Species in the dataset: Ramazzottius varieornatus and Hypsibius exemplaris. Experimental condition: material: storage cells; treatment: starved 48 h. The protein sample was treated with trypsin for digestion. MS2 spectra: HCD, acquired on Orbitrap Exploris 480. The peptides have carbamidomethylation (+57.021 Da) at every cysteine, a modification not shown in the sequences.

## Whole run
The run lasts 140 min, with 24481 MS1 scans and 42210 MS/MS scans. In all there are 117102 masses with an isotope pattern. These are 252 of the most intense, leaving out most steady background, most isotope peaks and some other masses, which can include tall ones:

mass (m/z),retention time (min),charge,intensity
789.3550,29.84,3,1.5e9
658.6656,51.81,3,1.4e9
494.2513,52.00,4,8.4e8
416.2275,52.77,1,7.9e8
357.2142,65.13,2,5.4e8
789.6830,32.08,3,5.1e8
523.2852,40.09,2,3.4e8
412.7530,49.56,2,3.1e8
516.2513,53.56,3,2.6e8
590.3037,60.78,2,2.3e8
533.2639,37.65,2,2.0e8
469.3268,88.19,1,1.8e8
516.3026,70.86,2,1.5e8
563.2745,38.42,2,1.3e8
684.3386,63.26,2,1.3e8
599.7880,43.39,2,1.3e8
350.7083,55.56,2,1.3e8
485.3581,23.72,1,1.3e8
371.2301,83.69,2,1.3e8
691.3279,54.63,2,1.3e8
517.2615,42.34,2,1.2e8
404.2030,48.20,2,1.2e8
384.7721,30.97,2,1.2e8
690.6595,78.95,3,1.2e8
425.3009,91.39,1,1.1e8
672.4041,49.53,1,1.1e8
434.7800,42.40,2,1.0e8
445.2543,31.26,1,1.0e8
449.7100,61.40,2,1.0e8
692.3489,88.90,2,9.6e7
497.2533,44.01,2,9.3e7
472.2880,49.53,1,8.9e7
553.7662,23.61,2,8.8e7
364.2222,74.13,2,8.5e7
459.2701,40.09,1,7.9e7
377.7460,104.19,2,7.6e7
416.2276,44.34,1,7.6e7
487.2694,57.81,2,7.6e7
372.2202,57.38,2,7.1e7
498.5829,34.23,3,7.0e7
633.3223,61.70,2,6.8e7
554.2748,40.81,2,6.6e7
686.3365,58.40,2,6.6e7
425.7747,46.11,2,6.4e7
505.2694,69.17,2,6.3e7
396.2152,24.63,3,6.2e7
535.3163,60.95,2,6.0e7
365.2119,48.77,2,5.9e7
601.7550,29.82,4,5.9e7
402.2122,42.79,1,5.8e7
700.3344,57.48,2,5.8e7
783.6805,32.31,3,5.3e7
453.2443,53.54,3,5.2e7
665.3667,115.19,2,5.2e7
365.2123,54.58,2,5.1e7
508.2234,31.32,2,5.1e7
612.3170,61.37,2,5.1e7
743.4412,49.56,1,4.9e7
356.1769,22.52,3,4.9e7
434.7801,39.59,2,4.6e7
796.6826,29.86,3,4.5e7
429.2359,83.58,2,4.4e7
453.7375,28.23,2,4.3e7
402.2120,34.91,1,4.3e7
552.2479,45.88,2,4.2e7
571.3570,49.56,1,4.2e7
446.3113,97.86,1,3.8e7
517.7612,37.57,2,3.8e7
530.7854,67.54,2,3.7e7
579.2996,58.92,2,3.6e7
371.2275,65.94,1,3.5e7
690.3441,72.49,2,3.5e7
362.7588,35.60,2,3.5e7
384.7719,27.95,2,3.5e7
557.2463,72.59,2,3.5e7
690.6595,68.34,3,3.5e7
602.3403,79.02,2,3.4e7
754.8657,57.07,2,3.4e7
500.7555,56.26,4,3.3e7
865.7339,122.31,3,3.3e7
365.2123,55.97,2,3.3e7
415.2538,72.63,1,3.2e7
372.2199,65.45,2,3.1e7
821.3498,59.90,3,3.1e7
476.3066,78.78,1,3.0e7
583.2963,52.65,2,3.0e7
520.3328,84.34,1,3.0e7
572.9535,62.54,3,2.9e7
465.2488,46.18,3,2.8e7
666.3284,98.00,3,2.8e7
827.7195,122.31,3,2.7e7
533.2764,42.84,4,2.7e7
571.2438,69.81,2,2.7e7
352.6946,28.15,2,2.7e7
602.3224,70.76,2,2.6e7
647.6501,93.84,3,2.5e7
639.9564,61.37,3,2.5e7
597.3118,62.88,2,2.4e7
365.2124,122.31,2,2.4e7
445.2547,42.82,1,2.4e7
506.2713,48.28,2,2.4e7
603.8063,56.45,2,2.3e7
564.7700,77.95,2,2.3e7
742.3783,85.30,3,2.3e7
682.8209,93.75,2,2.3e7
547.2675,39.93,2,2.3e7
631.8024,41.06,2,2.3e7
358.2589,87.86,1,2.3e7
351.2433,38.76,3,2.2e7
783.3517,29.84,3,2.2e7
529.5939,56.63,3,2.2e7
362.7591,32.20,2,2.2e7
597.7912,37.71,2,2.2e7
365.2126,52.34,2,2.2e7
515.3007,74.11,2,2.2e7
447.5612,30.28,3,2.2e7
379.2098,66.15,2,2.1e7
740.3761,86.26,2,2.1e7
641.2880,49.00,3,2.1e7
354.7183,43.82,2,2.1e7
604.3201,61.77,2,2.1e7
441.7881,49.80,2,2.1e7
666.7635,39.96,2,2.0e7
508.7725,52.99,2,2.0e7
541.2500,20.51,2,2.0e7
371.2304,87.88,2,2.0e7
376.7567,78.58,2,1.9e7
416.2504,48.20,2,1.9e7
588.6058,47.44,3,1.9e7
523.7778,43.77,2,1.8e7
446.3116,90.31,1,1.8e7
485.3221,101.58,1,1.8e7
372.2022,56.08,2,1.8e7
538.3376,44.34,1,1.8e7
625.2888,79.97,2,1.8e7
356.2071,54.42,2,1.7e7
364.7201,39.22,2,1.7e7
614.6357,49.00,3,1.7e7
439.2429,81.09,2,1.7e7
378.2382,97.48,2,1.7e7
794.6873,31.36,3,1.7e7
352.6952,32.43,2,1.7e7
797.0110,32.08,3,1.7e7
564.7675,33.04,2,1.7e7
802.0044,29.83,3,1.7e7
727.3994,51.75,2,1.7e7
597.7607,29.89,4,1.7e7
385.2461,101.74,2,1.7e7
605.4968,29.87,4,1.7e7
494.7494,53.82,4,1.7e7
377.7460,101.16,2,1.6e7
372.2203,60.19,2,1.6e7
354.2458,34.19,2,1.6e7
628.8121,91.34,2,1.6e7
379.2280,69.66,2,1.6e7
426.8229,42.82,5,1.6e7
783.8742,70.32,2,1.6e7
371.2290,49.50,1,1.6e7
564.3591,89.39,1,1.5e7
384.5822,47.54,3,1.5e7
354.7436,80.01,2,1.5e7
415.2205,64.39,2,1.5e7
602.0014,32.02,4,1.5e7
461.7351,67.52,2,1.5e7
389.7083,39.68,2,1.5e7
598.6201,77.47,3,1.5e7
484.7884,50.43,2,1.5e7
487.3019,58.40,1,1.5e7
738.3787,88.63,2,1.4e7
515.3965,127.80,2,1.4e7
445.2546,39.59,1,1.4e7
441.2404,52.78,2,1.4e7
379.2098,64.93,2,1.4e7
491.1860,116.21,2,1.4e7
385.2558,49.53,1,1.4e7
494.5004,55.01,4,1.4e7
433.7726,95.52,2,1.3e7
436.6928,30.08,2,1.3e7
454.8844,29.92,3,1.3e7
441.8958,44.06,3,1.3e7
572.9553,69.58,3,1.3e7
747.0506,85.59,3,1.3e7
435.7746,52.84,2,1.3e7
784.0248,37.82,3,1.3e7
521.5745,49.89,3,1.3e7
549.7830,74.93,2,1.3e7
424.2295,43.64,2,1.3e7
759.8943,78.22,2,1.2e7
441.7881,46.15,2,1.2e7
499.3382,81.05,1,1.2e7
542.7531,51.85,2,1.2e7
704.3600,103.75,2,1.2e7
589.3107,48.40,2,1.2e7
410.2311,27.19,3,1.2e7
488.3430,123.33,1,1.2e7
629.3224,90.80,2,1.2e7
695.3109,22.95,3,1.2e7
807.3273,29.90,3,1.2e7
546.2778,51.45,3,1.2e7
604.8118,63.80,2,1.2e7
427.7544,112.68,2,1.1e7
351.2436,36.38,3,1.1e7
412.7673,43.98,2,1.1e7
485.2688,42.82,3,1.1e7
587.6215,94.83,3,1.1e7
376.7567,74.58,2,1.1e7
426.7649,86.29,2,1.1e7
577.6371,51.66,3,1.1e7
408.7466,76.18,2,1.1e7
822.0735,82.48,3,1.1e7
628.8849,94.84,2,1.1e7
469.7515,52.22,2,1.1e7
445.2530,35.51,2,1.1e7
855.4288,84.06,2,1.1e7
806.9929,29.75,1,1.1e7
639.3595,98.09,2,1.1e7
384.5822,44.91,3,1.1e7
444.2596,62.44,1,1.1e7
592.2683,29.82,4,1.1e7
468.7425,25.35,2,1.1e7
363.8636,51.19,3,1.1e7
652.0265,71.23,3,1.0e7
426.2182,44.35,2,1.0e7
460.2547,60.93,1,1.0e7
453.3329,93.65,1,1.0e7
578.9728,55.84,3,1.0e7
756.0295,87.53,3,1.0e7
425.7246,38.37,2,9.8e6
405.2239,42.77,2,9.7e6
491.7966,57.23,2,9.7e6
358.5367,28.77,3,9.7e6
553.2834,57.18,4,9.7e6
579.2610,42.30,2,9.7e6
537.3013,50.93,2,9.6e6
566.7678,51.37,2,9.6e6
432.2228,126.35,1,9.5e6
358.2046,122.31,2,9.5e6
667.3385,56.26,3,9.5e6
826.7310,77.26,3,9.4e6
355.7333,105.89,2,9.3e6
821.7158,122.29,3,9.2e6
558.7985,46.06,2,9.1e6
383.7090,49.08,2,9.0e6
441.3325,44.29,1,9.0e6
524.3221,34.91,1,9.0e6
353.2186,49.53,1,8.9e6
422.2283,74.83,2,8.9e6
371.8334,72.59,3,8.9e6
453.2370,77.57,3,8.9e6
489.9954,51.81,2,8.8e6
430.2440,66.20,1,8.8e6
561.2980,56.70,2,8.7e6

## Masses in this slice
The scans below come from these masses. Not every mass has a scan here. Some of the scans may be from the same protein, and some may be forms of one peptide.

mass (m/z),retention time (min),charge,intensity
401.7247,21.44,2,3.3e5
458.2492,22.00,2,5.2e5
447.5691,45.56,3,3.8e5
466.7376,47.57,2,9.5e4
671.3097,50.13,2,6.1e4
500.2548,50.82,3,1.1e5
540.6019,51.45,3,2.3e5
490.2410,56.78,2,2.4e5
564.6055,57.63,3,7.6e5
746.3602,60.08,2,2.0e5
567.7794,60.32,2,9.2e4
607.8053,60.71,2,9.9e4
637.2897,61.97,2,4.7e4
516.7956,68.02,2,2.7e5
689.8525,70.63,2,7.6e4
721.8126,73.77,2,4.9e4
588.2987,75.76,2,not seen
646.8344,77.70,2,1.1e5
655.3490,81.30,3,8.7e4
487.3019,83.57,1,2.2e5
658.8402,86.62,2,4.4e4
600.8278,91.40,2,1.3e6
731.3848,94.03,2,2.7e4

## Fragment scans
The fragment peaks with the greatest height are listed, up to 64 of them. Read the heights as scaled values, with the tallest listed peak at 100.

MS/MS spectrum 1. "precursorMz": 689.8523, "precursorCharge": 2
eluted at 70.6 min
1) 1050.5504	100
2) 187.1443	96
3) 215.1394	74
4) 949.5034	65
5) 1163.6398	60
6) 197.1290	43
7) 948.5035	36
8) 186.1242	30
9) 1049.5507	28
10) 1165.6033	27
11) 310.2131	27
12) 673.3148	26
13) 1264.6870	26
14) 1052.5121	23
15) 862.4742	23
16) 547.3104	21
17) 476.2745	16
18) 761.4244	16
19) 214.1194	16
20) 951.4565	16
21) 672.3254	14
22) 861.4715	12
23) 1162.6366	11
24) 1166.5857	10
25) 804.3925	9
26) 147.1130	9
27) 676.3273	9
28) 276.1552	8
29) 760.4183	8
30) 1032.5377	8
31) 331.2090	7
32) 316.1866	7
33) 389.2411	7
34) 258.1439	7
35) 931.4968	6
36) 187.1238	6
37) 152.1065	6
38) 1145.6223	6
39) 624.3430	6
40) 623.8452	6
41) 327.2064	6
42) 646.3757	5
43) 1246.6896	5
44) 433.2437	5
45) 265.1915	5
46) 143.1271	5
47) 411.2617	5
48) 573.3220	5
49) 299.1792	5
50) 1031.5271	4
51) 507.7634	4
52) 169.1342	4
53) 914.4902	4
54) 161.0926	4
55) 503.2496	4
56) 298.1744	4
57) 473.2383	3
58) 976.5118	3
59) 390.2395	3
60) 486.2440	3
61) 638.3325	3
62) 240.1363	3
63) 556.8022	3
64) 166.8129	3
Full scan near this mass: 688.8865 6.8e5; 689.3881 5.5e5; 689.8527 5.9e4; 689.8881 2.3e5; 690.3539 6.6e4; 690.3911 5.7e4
Likeliest peptide: NVLTFQTEDGVR [likely, 75%]; alternatively another sequence or form [long shot, 25%]
Protein: Phosphoribosylformylglycinamidine synthase (BV898_13534, A0A1W0WAJ6), if the peptide is right
Matched peaks:
m/z 186.1242: a2
m/z 214.1194: b2
m/z 327.2064: b3
m/z 331.2090: y3
m/z 676.3273: y6
m/z 804.3925: y7
m/z 951.4565: y8
m/z 1052.5121: y9
m/z 1165.6033: y10
m/z 1264.6870: y11
Likely interfering peptide: ITLTSTNVASLEK/2 at m/z 688.89, with y1 147.1130, b2 215.1394, y2 276.1552, y3 389.2411, y4 476.2745, y5 547.3104, y8 861.4715, y9 948.5035, y10 1049.5507, y11 1162.6366

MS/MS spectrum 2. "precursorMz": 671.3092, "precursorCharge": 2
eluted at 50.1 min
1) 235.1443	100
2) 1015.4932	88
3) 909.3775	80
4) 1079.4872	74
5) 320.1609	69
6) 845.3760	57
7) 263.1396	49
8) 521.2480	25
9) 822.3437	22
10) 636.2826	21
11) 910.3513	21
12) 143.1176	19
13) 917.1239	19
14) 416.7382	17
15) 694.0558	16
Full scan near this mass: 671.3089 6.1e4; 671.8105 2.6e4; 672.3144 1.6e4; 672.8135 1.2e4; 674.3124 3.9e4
Likeliest peptide: YVGLSADDAQM[Oxidation]R [near certain, 99%]
Protein: Clathrin interactor 1 (BV898_04480, A0A1W0X282)
Matched peaks:
m/z 235.1443: a2
m/z 263.1396: b2
m/z 320.1609: b3
m/z 521.2480: y4
m/z 636.2826: y5
m/z 822.3437: y7
m/z 845.3760: y8-CH4SO
m/z 909.3775: y8
m/z 1079.4872: y10

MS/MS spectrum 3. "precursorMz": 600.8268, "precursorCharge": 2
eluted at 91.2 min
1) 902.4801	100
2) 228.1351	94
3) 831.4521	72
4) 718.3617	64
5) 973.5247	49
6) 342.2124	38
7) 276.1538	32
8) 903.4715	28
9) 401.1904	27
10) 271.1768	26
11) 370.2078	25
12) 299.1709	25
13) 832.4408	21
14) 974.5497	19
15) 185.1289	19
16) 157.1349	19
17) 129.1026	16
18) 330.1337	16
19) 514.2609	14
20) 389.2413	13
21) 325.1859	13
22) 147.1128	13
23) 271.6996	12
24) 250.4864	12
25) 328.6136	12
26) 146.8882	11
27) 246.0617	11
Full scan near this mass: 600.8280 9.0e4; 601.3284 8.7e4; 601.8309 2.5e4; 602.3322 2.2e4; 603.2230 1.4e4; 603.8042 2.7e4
Likeliest peptide: GGLAAIEEAIEK [near certain, 99%]
Protein: Glutamine synthetase (BV898_14184, A0A1W0W8N8)
Matched peaks:
m/z 129.1026: y1-H2O
m/z 147.1128: y1
m/z 157.1349: int LA-CO
m/z 185.1289: int LA
m/z 228.1351: b3
m/z 271.1768: a4
m/z 276.1538: y2
m/z 299.1709: b4
m/z 342.2124: a5
m/z 370.2078: b5
m/z 389.2413: y3
m/z 718.3617: y6
m/z 831.4521: y7
m/z 902.4801: y8
m/z 973.5247: y9

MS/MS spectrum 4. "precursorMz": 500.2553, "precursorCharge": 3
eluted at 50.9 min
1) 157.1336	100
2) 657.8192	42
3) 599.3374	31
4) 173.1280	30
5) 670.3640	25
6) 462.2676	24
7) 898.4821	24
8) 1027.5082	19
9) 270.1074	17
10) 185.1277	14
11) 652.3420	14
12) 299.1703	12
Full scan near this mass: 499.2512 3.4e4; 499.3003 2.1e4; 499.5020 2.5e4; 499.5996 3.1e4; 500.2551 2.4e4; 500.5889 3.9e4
Likeliest peptide: AIGTEEDLAHSSIR [very likely, 90%]
Protein: cysteine desulfurase (BV898_01768, A0A1W0X9Z8)
Matched peaks:
m/z 157.1336: a2
m/z 185.1277: b2
m/z 462.2676: y4
m/z 599.3374: y5
m/z 652.3420: y6-H2O
m/z 657.8192: y12(2+)
m/z 670.3640: y6
m/z 898.4821: y8
m/z 1027.5082: y9

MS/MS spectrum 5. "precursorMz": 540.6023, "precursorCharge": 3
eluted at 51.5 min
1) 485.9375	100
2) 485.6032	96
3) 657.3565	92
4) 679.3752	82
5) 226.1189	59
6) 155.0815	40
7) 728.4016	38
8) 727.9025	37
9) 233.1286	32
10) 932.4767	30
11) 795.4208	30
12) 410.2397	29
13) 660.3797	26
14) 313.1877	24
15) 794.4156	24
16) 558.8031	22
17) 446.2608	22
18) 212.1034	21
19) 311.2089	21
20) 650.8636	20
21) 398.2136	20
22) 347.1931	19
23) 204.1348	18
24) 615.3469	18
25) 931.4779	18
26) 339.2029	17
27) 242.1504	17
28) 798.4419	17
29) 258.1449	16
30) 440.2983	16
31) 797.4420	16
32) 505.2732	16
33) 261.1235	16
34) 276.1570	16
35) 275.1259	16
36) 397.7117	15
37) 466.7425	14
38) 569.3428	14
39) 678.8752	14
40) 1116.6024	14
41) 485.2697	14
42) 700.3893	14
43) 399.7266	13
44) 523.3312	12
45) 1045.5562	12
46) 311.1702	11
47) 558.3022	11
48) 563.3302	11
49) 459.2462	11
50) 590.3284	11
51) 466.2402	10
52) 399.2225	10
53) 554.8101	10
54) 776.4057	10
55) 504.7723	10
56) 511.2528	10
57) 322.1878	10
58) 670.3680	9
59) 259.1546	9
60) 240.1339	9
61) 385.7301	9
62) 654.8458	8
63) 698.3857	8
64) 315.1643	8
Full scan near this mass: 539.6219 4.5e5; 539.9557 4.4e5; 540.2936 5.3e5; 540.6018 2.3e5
Likeliest peptide: VRALEESN[Ammonia-loss]YELEGK [long shot, 35%]; alternatively another sequence or form [likely, 65%]
Matched peaks:
m/z 204.1348: y2
m/z 315.1643: y3-H2O
m/z 440.2983: b4
m/z 446.2608: y4
m/z 569.3428: b5
m/z 698.3857: b6

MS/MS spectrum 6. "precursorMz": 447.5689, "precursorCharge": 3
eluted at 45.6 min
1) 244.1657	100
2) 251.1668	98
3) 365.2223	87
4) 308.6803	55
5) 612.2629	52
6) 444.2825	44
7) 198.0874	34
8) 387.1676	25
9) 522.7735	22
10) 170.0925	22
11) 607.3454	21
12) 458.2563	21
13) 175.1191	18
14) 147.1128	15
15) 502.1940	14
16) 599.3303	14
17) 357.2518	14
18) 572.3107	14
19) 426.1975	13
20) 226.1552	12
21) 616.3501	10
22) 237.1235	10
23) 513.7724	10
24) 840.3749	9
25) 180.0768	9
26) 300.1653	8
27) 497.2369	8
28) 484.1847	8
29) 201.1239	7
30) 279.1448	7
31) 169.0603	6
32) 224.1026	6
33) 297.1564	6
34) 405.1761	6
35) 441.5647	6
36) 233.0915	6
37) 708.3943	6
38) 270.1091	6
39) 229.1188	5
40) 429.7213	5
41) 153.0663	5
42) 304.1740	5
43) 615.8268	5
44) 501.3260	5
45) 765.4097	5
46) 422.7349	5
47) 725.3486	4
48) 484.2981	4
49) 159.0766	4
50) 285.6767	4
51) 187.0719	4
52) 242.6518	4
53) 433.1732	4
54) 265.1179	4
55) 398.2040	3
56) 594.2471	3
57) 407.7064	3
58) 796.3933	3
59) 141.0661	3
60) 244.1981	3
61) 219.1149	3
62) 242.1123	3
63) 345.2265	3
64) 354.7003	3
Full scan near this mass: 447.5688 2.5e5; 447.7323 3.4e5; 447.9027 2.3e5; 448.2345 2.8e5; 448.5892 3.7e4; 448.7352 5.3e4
Likeliest peptide: no reliable match

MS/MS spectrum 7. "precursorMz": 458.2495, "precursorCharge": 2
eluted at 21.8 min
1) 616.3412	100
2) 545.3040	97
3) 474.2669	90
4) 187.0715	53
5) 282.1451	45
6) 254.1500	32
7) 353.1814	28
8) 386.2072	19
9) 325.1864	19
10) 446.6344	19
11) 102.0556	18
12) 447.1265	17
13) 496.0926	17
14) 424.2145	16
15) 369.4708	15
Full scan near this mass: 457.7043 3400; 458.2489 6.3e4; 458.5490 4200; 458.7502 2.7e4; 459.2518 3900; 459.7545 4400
Likeliest peptide: EGLAAAQQK [very likely, 90%]
Protein: ATP synthase F(1) complex subunit delta, mitochondrial (BV898_02874, A0A1W0X6I1)
Matched peaks:
m/z 102.0556: a1
m/z 187.0715: b2
m/z 282.1451: b3-H2O
m/z 353.1814: b4-H2O
m/z 386.2072: y3-NH3
m/z 424.2145: b5-H2O
m/z 474.2669: y4
m/z 545.3040: y5
m/z 616.3412: y6

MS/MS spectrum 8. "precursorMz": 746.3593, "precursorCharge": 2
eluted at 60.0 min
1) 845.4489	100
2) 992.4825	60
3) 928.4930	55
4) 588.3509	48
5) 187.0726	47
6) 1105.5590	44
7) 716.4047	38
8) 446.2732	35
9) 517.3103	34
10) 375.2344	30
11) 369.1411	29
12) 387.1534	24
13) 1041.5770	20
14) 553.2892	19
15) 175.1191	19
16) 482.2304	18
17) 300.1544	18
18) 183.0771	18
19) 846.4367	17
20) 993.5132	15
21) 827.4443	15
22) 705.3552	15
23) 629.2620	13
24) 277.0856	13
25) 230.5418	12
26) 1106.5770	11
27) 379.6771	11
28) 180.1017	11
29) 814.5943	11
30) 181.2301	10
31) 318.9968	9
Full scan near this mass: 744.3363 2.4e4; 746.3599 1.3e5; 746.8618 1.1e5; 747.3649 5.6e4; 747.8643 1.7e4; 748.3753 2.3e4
Likeliest peptide: EAGELM[Oxidation]EQAAASLR [near certain, 99%]
Protein: Uncharacterized protein YgeA (BV898_14409, A0A9X6N8U9)
Matched peaks:
m/z 175.1191: y1
m/z 183.0771: b2-H2O
m/z 187.0726: int GE
m/z 277.0856: int M[Oxidation]E
m/z 300.1544: int GEL
m/z 369.1411: b4-H2O
m/z 375.2344: y3
m/z 387.1534: b4
m/z 446.2732: y4
m/z 482.2304: b5-H2O
m/z 517.3103: y5
m/z 553.2892: y10(2+)
m/z 588.3509: y6
m/z 629.2620: b6-H2O
m/z 716.4047: y7
m/z 827.4443: y8-H2O
m/z 845.4489: y8
m/z 992.4825: y9
m/z 1041.5770: y10-CH4SO
m/z 1105.5590: y10

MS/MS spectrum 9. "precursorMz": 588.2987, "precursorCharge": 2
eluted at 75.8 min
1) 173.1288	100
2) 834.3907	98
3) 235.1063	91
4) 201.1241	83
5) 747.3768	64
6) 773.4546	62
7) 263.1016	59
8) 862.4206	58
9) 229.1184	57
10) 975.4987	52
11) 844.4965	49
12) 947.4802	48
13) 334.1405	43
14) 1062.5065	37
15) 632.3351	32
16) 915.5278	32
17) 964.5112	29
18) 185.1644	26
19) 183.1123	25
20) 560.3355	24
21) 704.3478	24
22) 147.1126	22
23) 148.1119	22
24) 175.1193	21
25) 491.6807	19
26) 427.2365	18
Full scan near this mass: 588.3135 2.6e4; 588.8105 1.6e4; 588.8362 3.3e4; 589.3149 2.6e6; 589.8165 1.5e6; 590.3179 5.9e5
Likeliest peptide: LDLSDLQSER [near certain, 98%]
Protein: Dehydrogenase/reductase SDR family member 12 (BV898_18605, A0A9X6NHK3)
Matched peaks:
m/z 175.1193: y1
m/z 201.1241: a2
m/z 229.1184: b2
m/z 632.3351: y5
m/z 834.3907: y7
m/z 947.4802: y8
m/z 1062.5065: y9

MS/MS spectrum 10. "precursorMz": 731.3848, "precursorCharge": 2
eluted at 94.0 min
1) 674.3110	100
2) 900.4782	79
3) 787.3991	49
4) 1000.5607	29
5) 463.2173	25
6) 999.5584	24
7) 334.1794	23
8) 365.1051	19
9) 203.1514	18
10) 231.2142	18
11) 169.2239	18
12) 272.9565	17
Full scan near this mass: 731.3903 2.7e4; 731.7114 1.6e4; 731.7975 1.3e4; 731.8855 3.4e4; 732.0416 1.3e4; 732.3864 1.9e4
Likeliest peptide: YGLEVIIPEASDR [very likely, 90%]
Protein: Uncharacterized protein YgeA (BV898_14409, A0A9X6N8U9)
Matched peaks:
m/z 334.1794: b3
m/z 463.2173: b4
m/z 674.3110: y6
m/z 787.3991: y7
m/z 900.4782: y8
m/z 999.5584: y9
m/z 1000.5607: y9 iso1

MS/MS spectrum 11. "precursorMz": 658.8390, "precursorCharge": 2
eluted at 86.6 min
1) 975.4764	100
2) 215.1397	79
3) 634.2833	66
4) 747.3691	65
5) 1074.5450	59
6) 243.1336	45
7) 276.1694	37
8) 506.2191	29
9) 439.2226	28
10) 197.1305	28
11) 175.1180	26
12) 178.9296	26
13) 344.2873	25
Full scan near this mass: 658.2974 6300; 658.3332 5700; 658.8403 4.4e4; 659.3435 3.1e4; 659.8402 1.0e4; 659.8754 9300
Likeliest peptide: EIVDLLQDDTR [near certain, 99%]
Protein: Clathrin interactor 1 (BV898_04480, A0A1W0X282)
Matched peaks:
m/z 175.1180: y1
m/z 215.1397: a2
m/z 243.1336: b2
m/z 276.1694: y2
m/z 439.2226: b4-H2O
m/z 506.2191: y4
m/z 634.2833: y5
m/z 747.3691: y6
m/z 975.4764: y8
m/z 1074.5450: y9

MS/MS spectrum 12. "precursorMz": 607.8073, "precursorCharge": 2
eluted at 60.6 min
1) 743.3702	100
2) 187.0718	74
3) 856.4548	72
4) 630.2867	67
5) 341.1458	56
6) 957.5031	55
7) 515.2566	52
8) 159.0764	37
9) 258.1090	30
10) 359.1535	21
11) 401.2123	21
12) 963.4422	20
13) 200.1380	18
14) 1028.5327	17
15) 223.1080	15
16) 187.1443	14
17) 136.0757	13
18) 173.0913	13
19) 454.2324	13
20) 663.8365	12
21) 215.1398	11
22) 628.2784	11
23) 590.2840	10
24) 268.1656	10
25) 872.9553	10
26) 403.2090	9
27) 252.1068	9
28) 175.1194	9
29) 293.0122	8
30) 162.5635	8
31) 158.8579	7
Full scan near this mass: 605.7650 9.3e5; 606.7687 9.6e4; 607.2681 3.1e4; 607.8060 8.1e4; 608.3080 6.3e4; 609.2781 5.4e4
Likeliest peptide: DAATLIDNPER [near certain, 99%]
Protein: Endochitinase EP3 (BV898_15454, A0A9X6ND03)
Matched peaks:
m/z 159.0764: a2
m/z 173.0913: int AT
m/z 175.1194: y1
m/z 187.0718: b2
m/z 187.1443: int TL-CO
m/z 215.1398: int TL
m/z 258.1090: b3
m/z 341.1458: b4-H2O
m/z 359.1535: b4
m/z 401.2123: y3
m/z 454.2324: b5-H2O
m/z 515.2566: y4
m/z 630.2867: y5
m/z 743.3702: y6
m/z 856.4548: y7
m/z 957.5031: y8
m/z 1028.5327: y9

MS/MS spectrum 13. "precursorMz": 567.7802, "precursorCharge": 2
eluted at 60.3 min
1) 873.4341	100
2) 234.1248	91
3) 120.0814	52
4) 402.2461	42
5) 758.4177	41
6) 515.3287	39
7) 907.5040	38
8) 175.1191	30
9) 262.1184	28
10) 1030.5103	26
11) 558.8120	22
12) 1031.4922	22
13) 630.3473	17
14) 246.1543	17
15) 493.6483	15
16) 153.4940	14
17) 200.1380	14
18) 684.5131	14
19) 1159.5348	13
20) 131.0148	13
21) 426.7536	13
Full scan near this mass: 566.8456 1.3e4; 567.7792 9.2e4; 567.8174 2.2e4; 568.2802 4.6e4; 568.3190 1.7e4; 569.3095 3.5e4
Likeliest peptide: NFDQDIGVAR [near certain, 99%]
Protein: Ribosomal L1 domain-containing protein 1 (BV898_10843, A0A1W0WID6)
Matched peaks:
m/z 120.0814: immonium F
m/z 175.1191: y1
m/z 234.1248: a2
m/z 246.1543: y2
m/z 262.1184: b2
m/z 402.2461: y4
m/z 515.3287: y5
m/z 630.3473: y6
m/z 758.4177: y7
m/z 873.4341: y8

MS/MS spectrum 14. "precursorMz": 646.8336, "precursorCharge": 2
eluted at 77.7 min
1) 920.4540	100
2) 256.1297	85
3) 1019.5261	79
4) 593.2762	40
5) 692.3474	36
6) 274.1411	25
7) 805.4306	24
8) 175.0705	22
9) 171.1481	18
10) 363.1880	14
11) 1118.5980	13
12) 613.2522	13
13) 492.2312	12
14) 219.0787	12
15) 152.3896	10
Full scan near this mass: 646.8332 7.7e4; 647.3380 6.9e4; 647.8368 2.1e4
Likeliest peptide: SSVVDLVTETDK [near certain, 99%]
Protein: Inositol-1-monophosphatase (RvY_07020-1, A0A1D1V0J0, Ramazzottius varieornatus)
Matched peaks:
m/z 175.0705: b2
m/z 256.1297: b3-H2O
m/z 274.1411: b3
m/z 363.1880: y3
m/z 492.2312: y4
m/z 593.2762: y5
m/z 692.3474: y6
m/z 805.4306: y7
m/z 920.4540: y8
m/z 1019.5261: y9
m/z 1118.5980: y10

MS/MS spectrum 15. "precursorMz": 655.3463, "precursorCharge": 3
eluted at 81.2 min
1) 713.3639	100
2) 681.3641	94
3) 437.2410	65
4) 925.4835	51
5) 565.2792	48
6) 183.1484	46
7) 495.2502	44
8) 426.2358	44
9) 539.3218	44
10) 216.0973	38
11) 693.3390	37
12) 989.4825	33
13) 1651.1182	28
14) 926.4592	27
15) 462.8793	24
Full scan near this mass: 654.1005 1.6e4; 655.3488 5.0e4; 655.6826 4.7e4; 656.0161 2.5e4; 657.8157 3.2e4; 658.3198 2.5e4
Likeliest peptide: TNPLLPPIEPAQQATAM[Oxidation]R [very likely, 90%]
Protein: Dickkopf N-terminal cysteine-rich domain-containing protein (BV898_10974, A0A1W0WHY7)
Matched peaks:
m/z 216.0973: b2
m/z 426.2358: b4
m/z 437.2410: int PPIE
m/z 495.2502: y9(2+)
m/z 539.3218: b5
m/z 565.2792: y5
m/z 681.3641: y13-CH4SO(2+)
m/z 693.3390: y6
m/z 713.3639: y13(2+)
m/z 925.4835: y9-CH4SO
m/z 989.4825: y9

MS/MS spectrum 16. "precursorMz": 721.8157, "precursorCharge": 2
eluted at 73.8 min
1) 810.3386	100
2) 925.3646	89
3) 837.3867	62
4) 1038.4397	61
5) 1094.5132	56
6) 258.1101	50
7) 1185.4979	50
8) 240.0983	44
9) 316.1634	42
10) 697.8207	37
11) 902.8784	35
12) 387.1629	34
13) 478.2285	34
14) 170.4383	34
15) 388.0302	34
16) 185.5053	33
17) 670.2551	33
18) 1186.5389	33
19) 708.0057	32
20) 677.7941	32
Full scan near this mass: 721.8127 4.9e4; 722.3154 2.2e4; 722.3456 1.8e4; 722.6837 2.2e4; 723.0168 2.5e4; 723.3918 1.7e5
Likeliest peptide: no peptide assigned

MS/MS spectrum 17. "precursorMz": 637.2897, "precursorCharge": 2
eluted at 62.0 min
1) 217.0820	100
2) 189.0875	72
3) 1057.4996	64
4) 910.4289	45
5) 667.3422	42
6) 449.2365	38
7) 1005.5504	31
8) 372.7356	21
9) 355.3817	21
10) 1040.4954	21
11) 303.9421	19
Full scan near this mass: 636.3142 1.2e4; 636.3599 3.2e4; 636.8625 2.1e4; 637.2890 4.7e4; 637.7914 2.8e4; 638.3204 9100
Likeliest peptide: SEFDQAFTSNK [very likely, 90%]
Protein: Endochitinase EP3 (BV898_15454, A0A9X6ND03)
Matched peaks:
m/z 189.0875: a2
m/z 217.0820: b2
m/z 449.2365: y4
m/z 667.3422: y6
m/z 910.4289: y8
m/z 1057.4996: y9

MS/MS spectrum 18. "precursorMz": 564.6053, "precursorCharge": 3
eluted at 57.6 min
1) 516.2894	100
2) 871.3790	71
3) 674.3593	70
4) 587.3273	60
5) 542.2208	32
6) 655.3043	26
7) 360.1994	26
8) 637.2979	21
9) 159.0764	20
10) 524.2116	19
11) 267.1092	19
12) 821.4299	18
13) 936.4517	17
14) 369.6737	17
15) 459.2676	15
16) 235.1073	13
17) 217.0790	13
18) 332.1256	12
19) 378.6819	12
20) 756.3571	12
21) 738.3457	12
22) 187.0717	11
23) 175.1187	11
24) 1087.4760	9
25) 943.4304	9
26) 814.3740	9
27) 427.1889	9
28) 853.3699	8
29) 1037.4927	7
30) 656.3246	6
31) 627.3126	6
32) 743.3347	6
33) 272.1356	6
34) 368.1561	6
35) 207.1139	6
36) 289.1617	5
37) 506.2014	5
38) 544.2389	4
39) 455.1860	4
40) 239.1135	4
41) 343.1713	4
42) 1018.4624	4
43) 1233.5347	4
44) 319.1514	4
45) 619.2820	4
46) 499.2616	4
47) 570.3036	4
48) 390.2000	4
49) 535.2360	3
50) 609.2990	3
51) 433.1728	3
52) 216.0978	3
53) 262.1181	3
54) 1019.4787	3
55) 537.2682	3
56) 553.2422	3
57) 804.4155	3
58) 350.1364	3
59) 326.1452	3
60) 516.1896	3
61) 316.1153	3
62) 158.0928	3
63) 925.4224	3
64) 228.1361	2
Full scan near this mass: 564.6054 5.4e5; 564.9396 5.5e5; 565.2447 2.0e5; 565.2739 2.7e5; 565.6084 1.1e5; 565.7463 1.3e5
Likeliest peptide: HETSSITDFSAGVANR [near certain, 99%]
Protein: Glutamine synthetase (BV898_14184, A0A1W0W8N8)
Matched peaks:
m/z 158.0928: y1-NH3
m/z 159.0764: int SA
m/z 175.1187: y1
m/z 207.1139: int FS-CO
m/z 216.0978: int SAG
m/z 228.1361: int AGV
m/z 235.1073: int FS
m/z 239.1135: a2
m/z 267.1092: b2
m/z 272.1356: y2-NH3
m/z 289.1617: y2
m/z 319.1514: b6-H2O(2+)
m/z 332.1256: int DFS-H2O
m/z 343.1713: y3-NH3
m/z 350.1364: int DFS
m/z 360.1994: y3
m/z 368.1561: b3
m/z 369.6737: b7-H2O(2+)
m/z 378.6819: b7(2+)
m/z 427.1889: b8-H2O(2+)
m/z 455.1860: b4
m/z 459.2676: y4
m/z 499.2616: y5-NH3
m/z 516.2894: y5
m/z 524.2116: b5-H2O
m/z 542.2208: b5
m/z 544.2389: b10-H2O(2+)
m/z 553.2422: b10(2+)
m/z 570.3036: y6-NH3
m/z 587.3273: y6
m/z 627.3126: a6
m/z 637.2979: b6-H2O
m/z 655.3043: b6
m/z 674.3593: y7
m/z 738.3457: b7-H2O
m/z 756.3571: b7
m/z 821.4299: y8
m/z 853.3699: b8-H2O
m/z 871.3790: b8
m/z 936.4517: y9
m/z 1037.4927: y10
m/z 1087.4760: b10-H2O
m/z 1233.5347: b12

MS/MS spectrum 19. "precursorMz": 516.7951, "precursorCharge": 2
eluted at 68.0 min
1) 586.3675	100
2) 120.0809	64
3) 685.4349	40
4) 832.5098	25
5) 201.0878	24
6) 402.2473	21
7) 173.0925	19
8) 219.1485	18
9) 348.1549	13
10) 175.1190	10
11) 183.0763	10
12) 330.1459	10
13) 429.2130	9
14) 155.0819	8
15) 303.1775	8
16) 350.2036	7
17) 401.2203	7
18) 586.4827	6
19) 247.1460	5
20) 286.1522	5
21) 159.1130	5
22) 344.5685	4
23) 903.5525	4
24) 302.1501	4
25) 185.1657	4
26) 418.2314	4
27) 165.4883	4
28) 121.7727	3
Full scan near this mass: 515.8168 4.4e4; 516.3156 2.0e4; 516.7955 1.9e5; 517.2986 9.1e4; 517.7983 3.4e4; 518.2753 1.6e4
Likeliest peptide: EAFVAIVQR [near certain, 99%]
Protein: Uncharacterized protein YgeA (BV898_14409, A0A9X6N8U9)
Matched peaks:
m/z 120.0809: immonium F
m/z 173.0925: a2
m/z 175.1190: y1
m/z 183.0763: b2-H2O
m/z 201.0878: b2
m/z 219.1485: int FV-CO
m/z 247.1460: int FV
m/z 286.1522: y2-NH3
m/z 303.1775: y2
m/z 330.1459: b3-H2O
m/z 348.1549: b3
m/z 402.2473: y3
m/z 429.2130: b4-H2O
m/z 586.3675: y5
m/z 685.4349: y6
m/z 832.5098: y7
m/z 903.5525: y8

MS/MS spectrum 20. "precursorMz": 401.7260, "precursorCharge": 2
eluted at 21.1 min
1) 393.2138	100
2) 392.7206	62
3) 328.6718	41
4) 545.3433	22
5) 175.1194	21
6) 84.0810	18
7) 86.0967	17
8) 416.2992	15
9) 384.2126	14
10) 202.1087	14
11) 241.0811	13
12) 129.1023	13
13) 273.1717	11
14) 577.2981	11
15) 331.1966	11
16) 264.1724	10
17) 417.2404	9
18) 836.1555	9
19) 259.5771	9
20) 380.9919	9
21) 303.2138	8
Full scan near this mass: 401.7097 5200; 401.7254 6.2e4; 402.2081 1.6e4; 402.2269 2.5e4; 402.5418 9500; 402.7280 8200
Likeliest peptide: unidentified

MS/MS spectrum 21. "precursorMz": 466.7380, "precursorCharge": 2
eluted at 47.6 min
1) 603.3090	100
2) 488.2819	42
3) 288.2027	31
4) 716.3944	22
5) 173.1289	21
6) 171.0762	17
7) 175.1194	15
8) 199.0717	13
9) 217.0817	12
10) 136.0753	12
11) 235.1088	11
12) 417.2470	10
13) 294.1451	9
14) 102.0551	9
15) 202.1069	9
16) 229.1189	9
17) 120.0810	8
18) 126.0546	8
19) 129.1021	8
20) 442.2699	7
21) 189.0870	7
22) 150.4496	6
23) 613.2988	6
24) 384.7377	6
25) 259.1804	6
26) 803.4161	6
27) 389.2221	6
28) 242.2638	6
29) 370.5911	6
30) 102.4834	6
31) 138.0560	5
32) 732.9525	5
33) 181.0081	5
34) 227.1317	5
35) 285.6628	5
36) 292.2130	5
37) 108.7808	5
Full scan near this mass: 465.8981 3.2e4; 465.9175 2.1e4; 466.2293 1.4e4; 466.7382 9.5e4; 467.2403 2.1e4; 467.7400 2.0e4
Likeliest peptide: ESIDAEIR [near certain, 99%]
Protein: vesicle-fusing ATPase (BV898_04804, A0A1W0X1R1)
Matched peaks:
m/z 102.0551: a1
m/z 175.1194: y1
m/z 189.0870: a2
m/z 199.0717: b2-H2O
m/z 217.0817: b2
m/z 229.1189: int ID
m/z 288.2027: y2
m/z 417.2470: y3
m/z 488.2819: y4
m/z 603.3090: y5
m/z 716.3944: y6

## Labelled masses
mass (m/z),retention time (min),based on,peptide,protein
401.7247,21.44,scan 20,unassigned,-
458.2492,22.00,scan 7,EGLAAAQQK,"ATP synthase F(1) complex subunit delta, mitochondrial (A0A1W0X6I1)"
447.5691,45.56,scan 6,unassigned,-
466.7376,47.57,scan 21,ESIDAEIR,vesicle-fusing ATPase (A0A1W0X1R1)
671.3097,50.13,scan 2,YVGLSADDAQM[Oxidation]R,Clathrin interactor 1 (A0A1W0X282)
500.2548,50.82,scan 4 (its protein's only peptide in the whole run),AIGTEEDLAHSSIR,cysteine desulfurase (A0A1W0X9Z8) (rests on one peptide)
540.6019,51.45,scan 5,VRALEESN[Ammonia-loss]YELEGK (only a guess),-
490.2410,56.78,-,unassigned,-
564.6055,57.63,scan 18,HETSSITDFSAGVANR,Glutamine synthetase (A0A1W0W8N8)
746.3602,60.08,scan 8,EAGELM[Oxidation]EQAAASLR,Uncharacterized protein YgeA (A0A9X6N8U9)
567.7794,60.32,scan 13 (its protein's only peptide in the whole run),NFDQDIGVAR,Ribosomal L1 domain-containing protein 1 (A0A1W0WID6) (rests on one peptide)
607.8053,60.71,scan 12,DAATLIDNPER,Endochitinase EP3 (A0A9X6ND03)
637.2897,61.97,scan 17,SEFDQAFTSNK,Endochitinase EP3 (A0A9X6ND03)
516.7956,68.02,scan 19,EAFVAIVQR,Uncharacterized protein YgeA (A0A9X6N8U9)
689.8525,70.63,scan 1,NVLTFQTEDGVR (uncertain),"Phosphoribosylformylglycinamidine synthase (A0A1W0WAJ6), if the peptide is right"
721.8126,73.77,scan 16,unassigned,-
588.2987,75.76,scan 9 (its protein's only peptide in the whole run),LDLSDLQSER,Dehydrogenase/reductase SDR family member 12 (A0A9X6NHK3) (rests on one peptide)
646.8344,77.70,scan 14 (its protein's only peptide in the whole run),SSVVDLVTETDK,Inositol-1-monophosphatase (A0A1D1V0J0) (rests on one peptide)
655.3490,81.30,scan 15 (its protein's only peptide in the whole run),TNPLLPPIEPAQQATAM[Oxidation]R,Dickkopf N-terminal cysteine-rich domain-containing protein (A0A1W0WHY7) (rests on one peptide)
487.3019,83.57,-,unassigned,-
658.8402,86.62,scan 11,EIVDLLQDDTR,Clathrin interactor 1 (A0A1W0X282)
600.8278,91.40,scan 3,GGLAAIEEAIEK,Glutamine synthetase (A0A1W0W8N8)
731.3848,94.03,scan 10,YGLEVIIPEASDR,Uncharacterized protein YgeA (A0A9X6N8U9)

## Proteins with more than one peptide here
- Scans 2 and 11: 2 peptides of Clathrin interactor 1 (BV898_04480, A0A1W0X282). These scans cover residues 131-141 and 156-167 of its 594 residues.
- Scans 3 and 18: 2 peptides of Glutamine synthetase (BV898_14184, A0A1W0W8N8). These scans cover residues 751-762 and 790-805 of its 853 residues.
- Scans 8, 10 and 19: 3 peptides of Uncharacterized protein YgeA (BV898_14409, A0A9X6N8U9). These scans cover residues 59-72, 143-155 and 177-185 of its 233 residues.
- Scans 12 and 17: 2 peptides of Endochitinase EP3 (BV898_15454, A0A9X6ND03). These scans cover residues 87-97 and 198-208 of its 290 residues.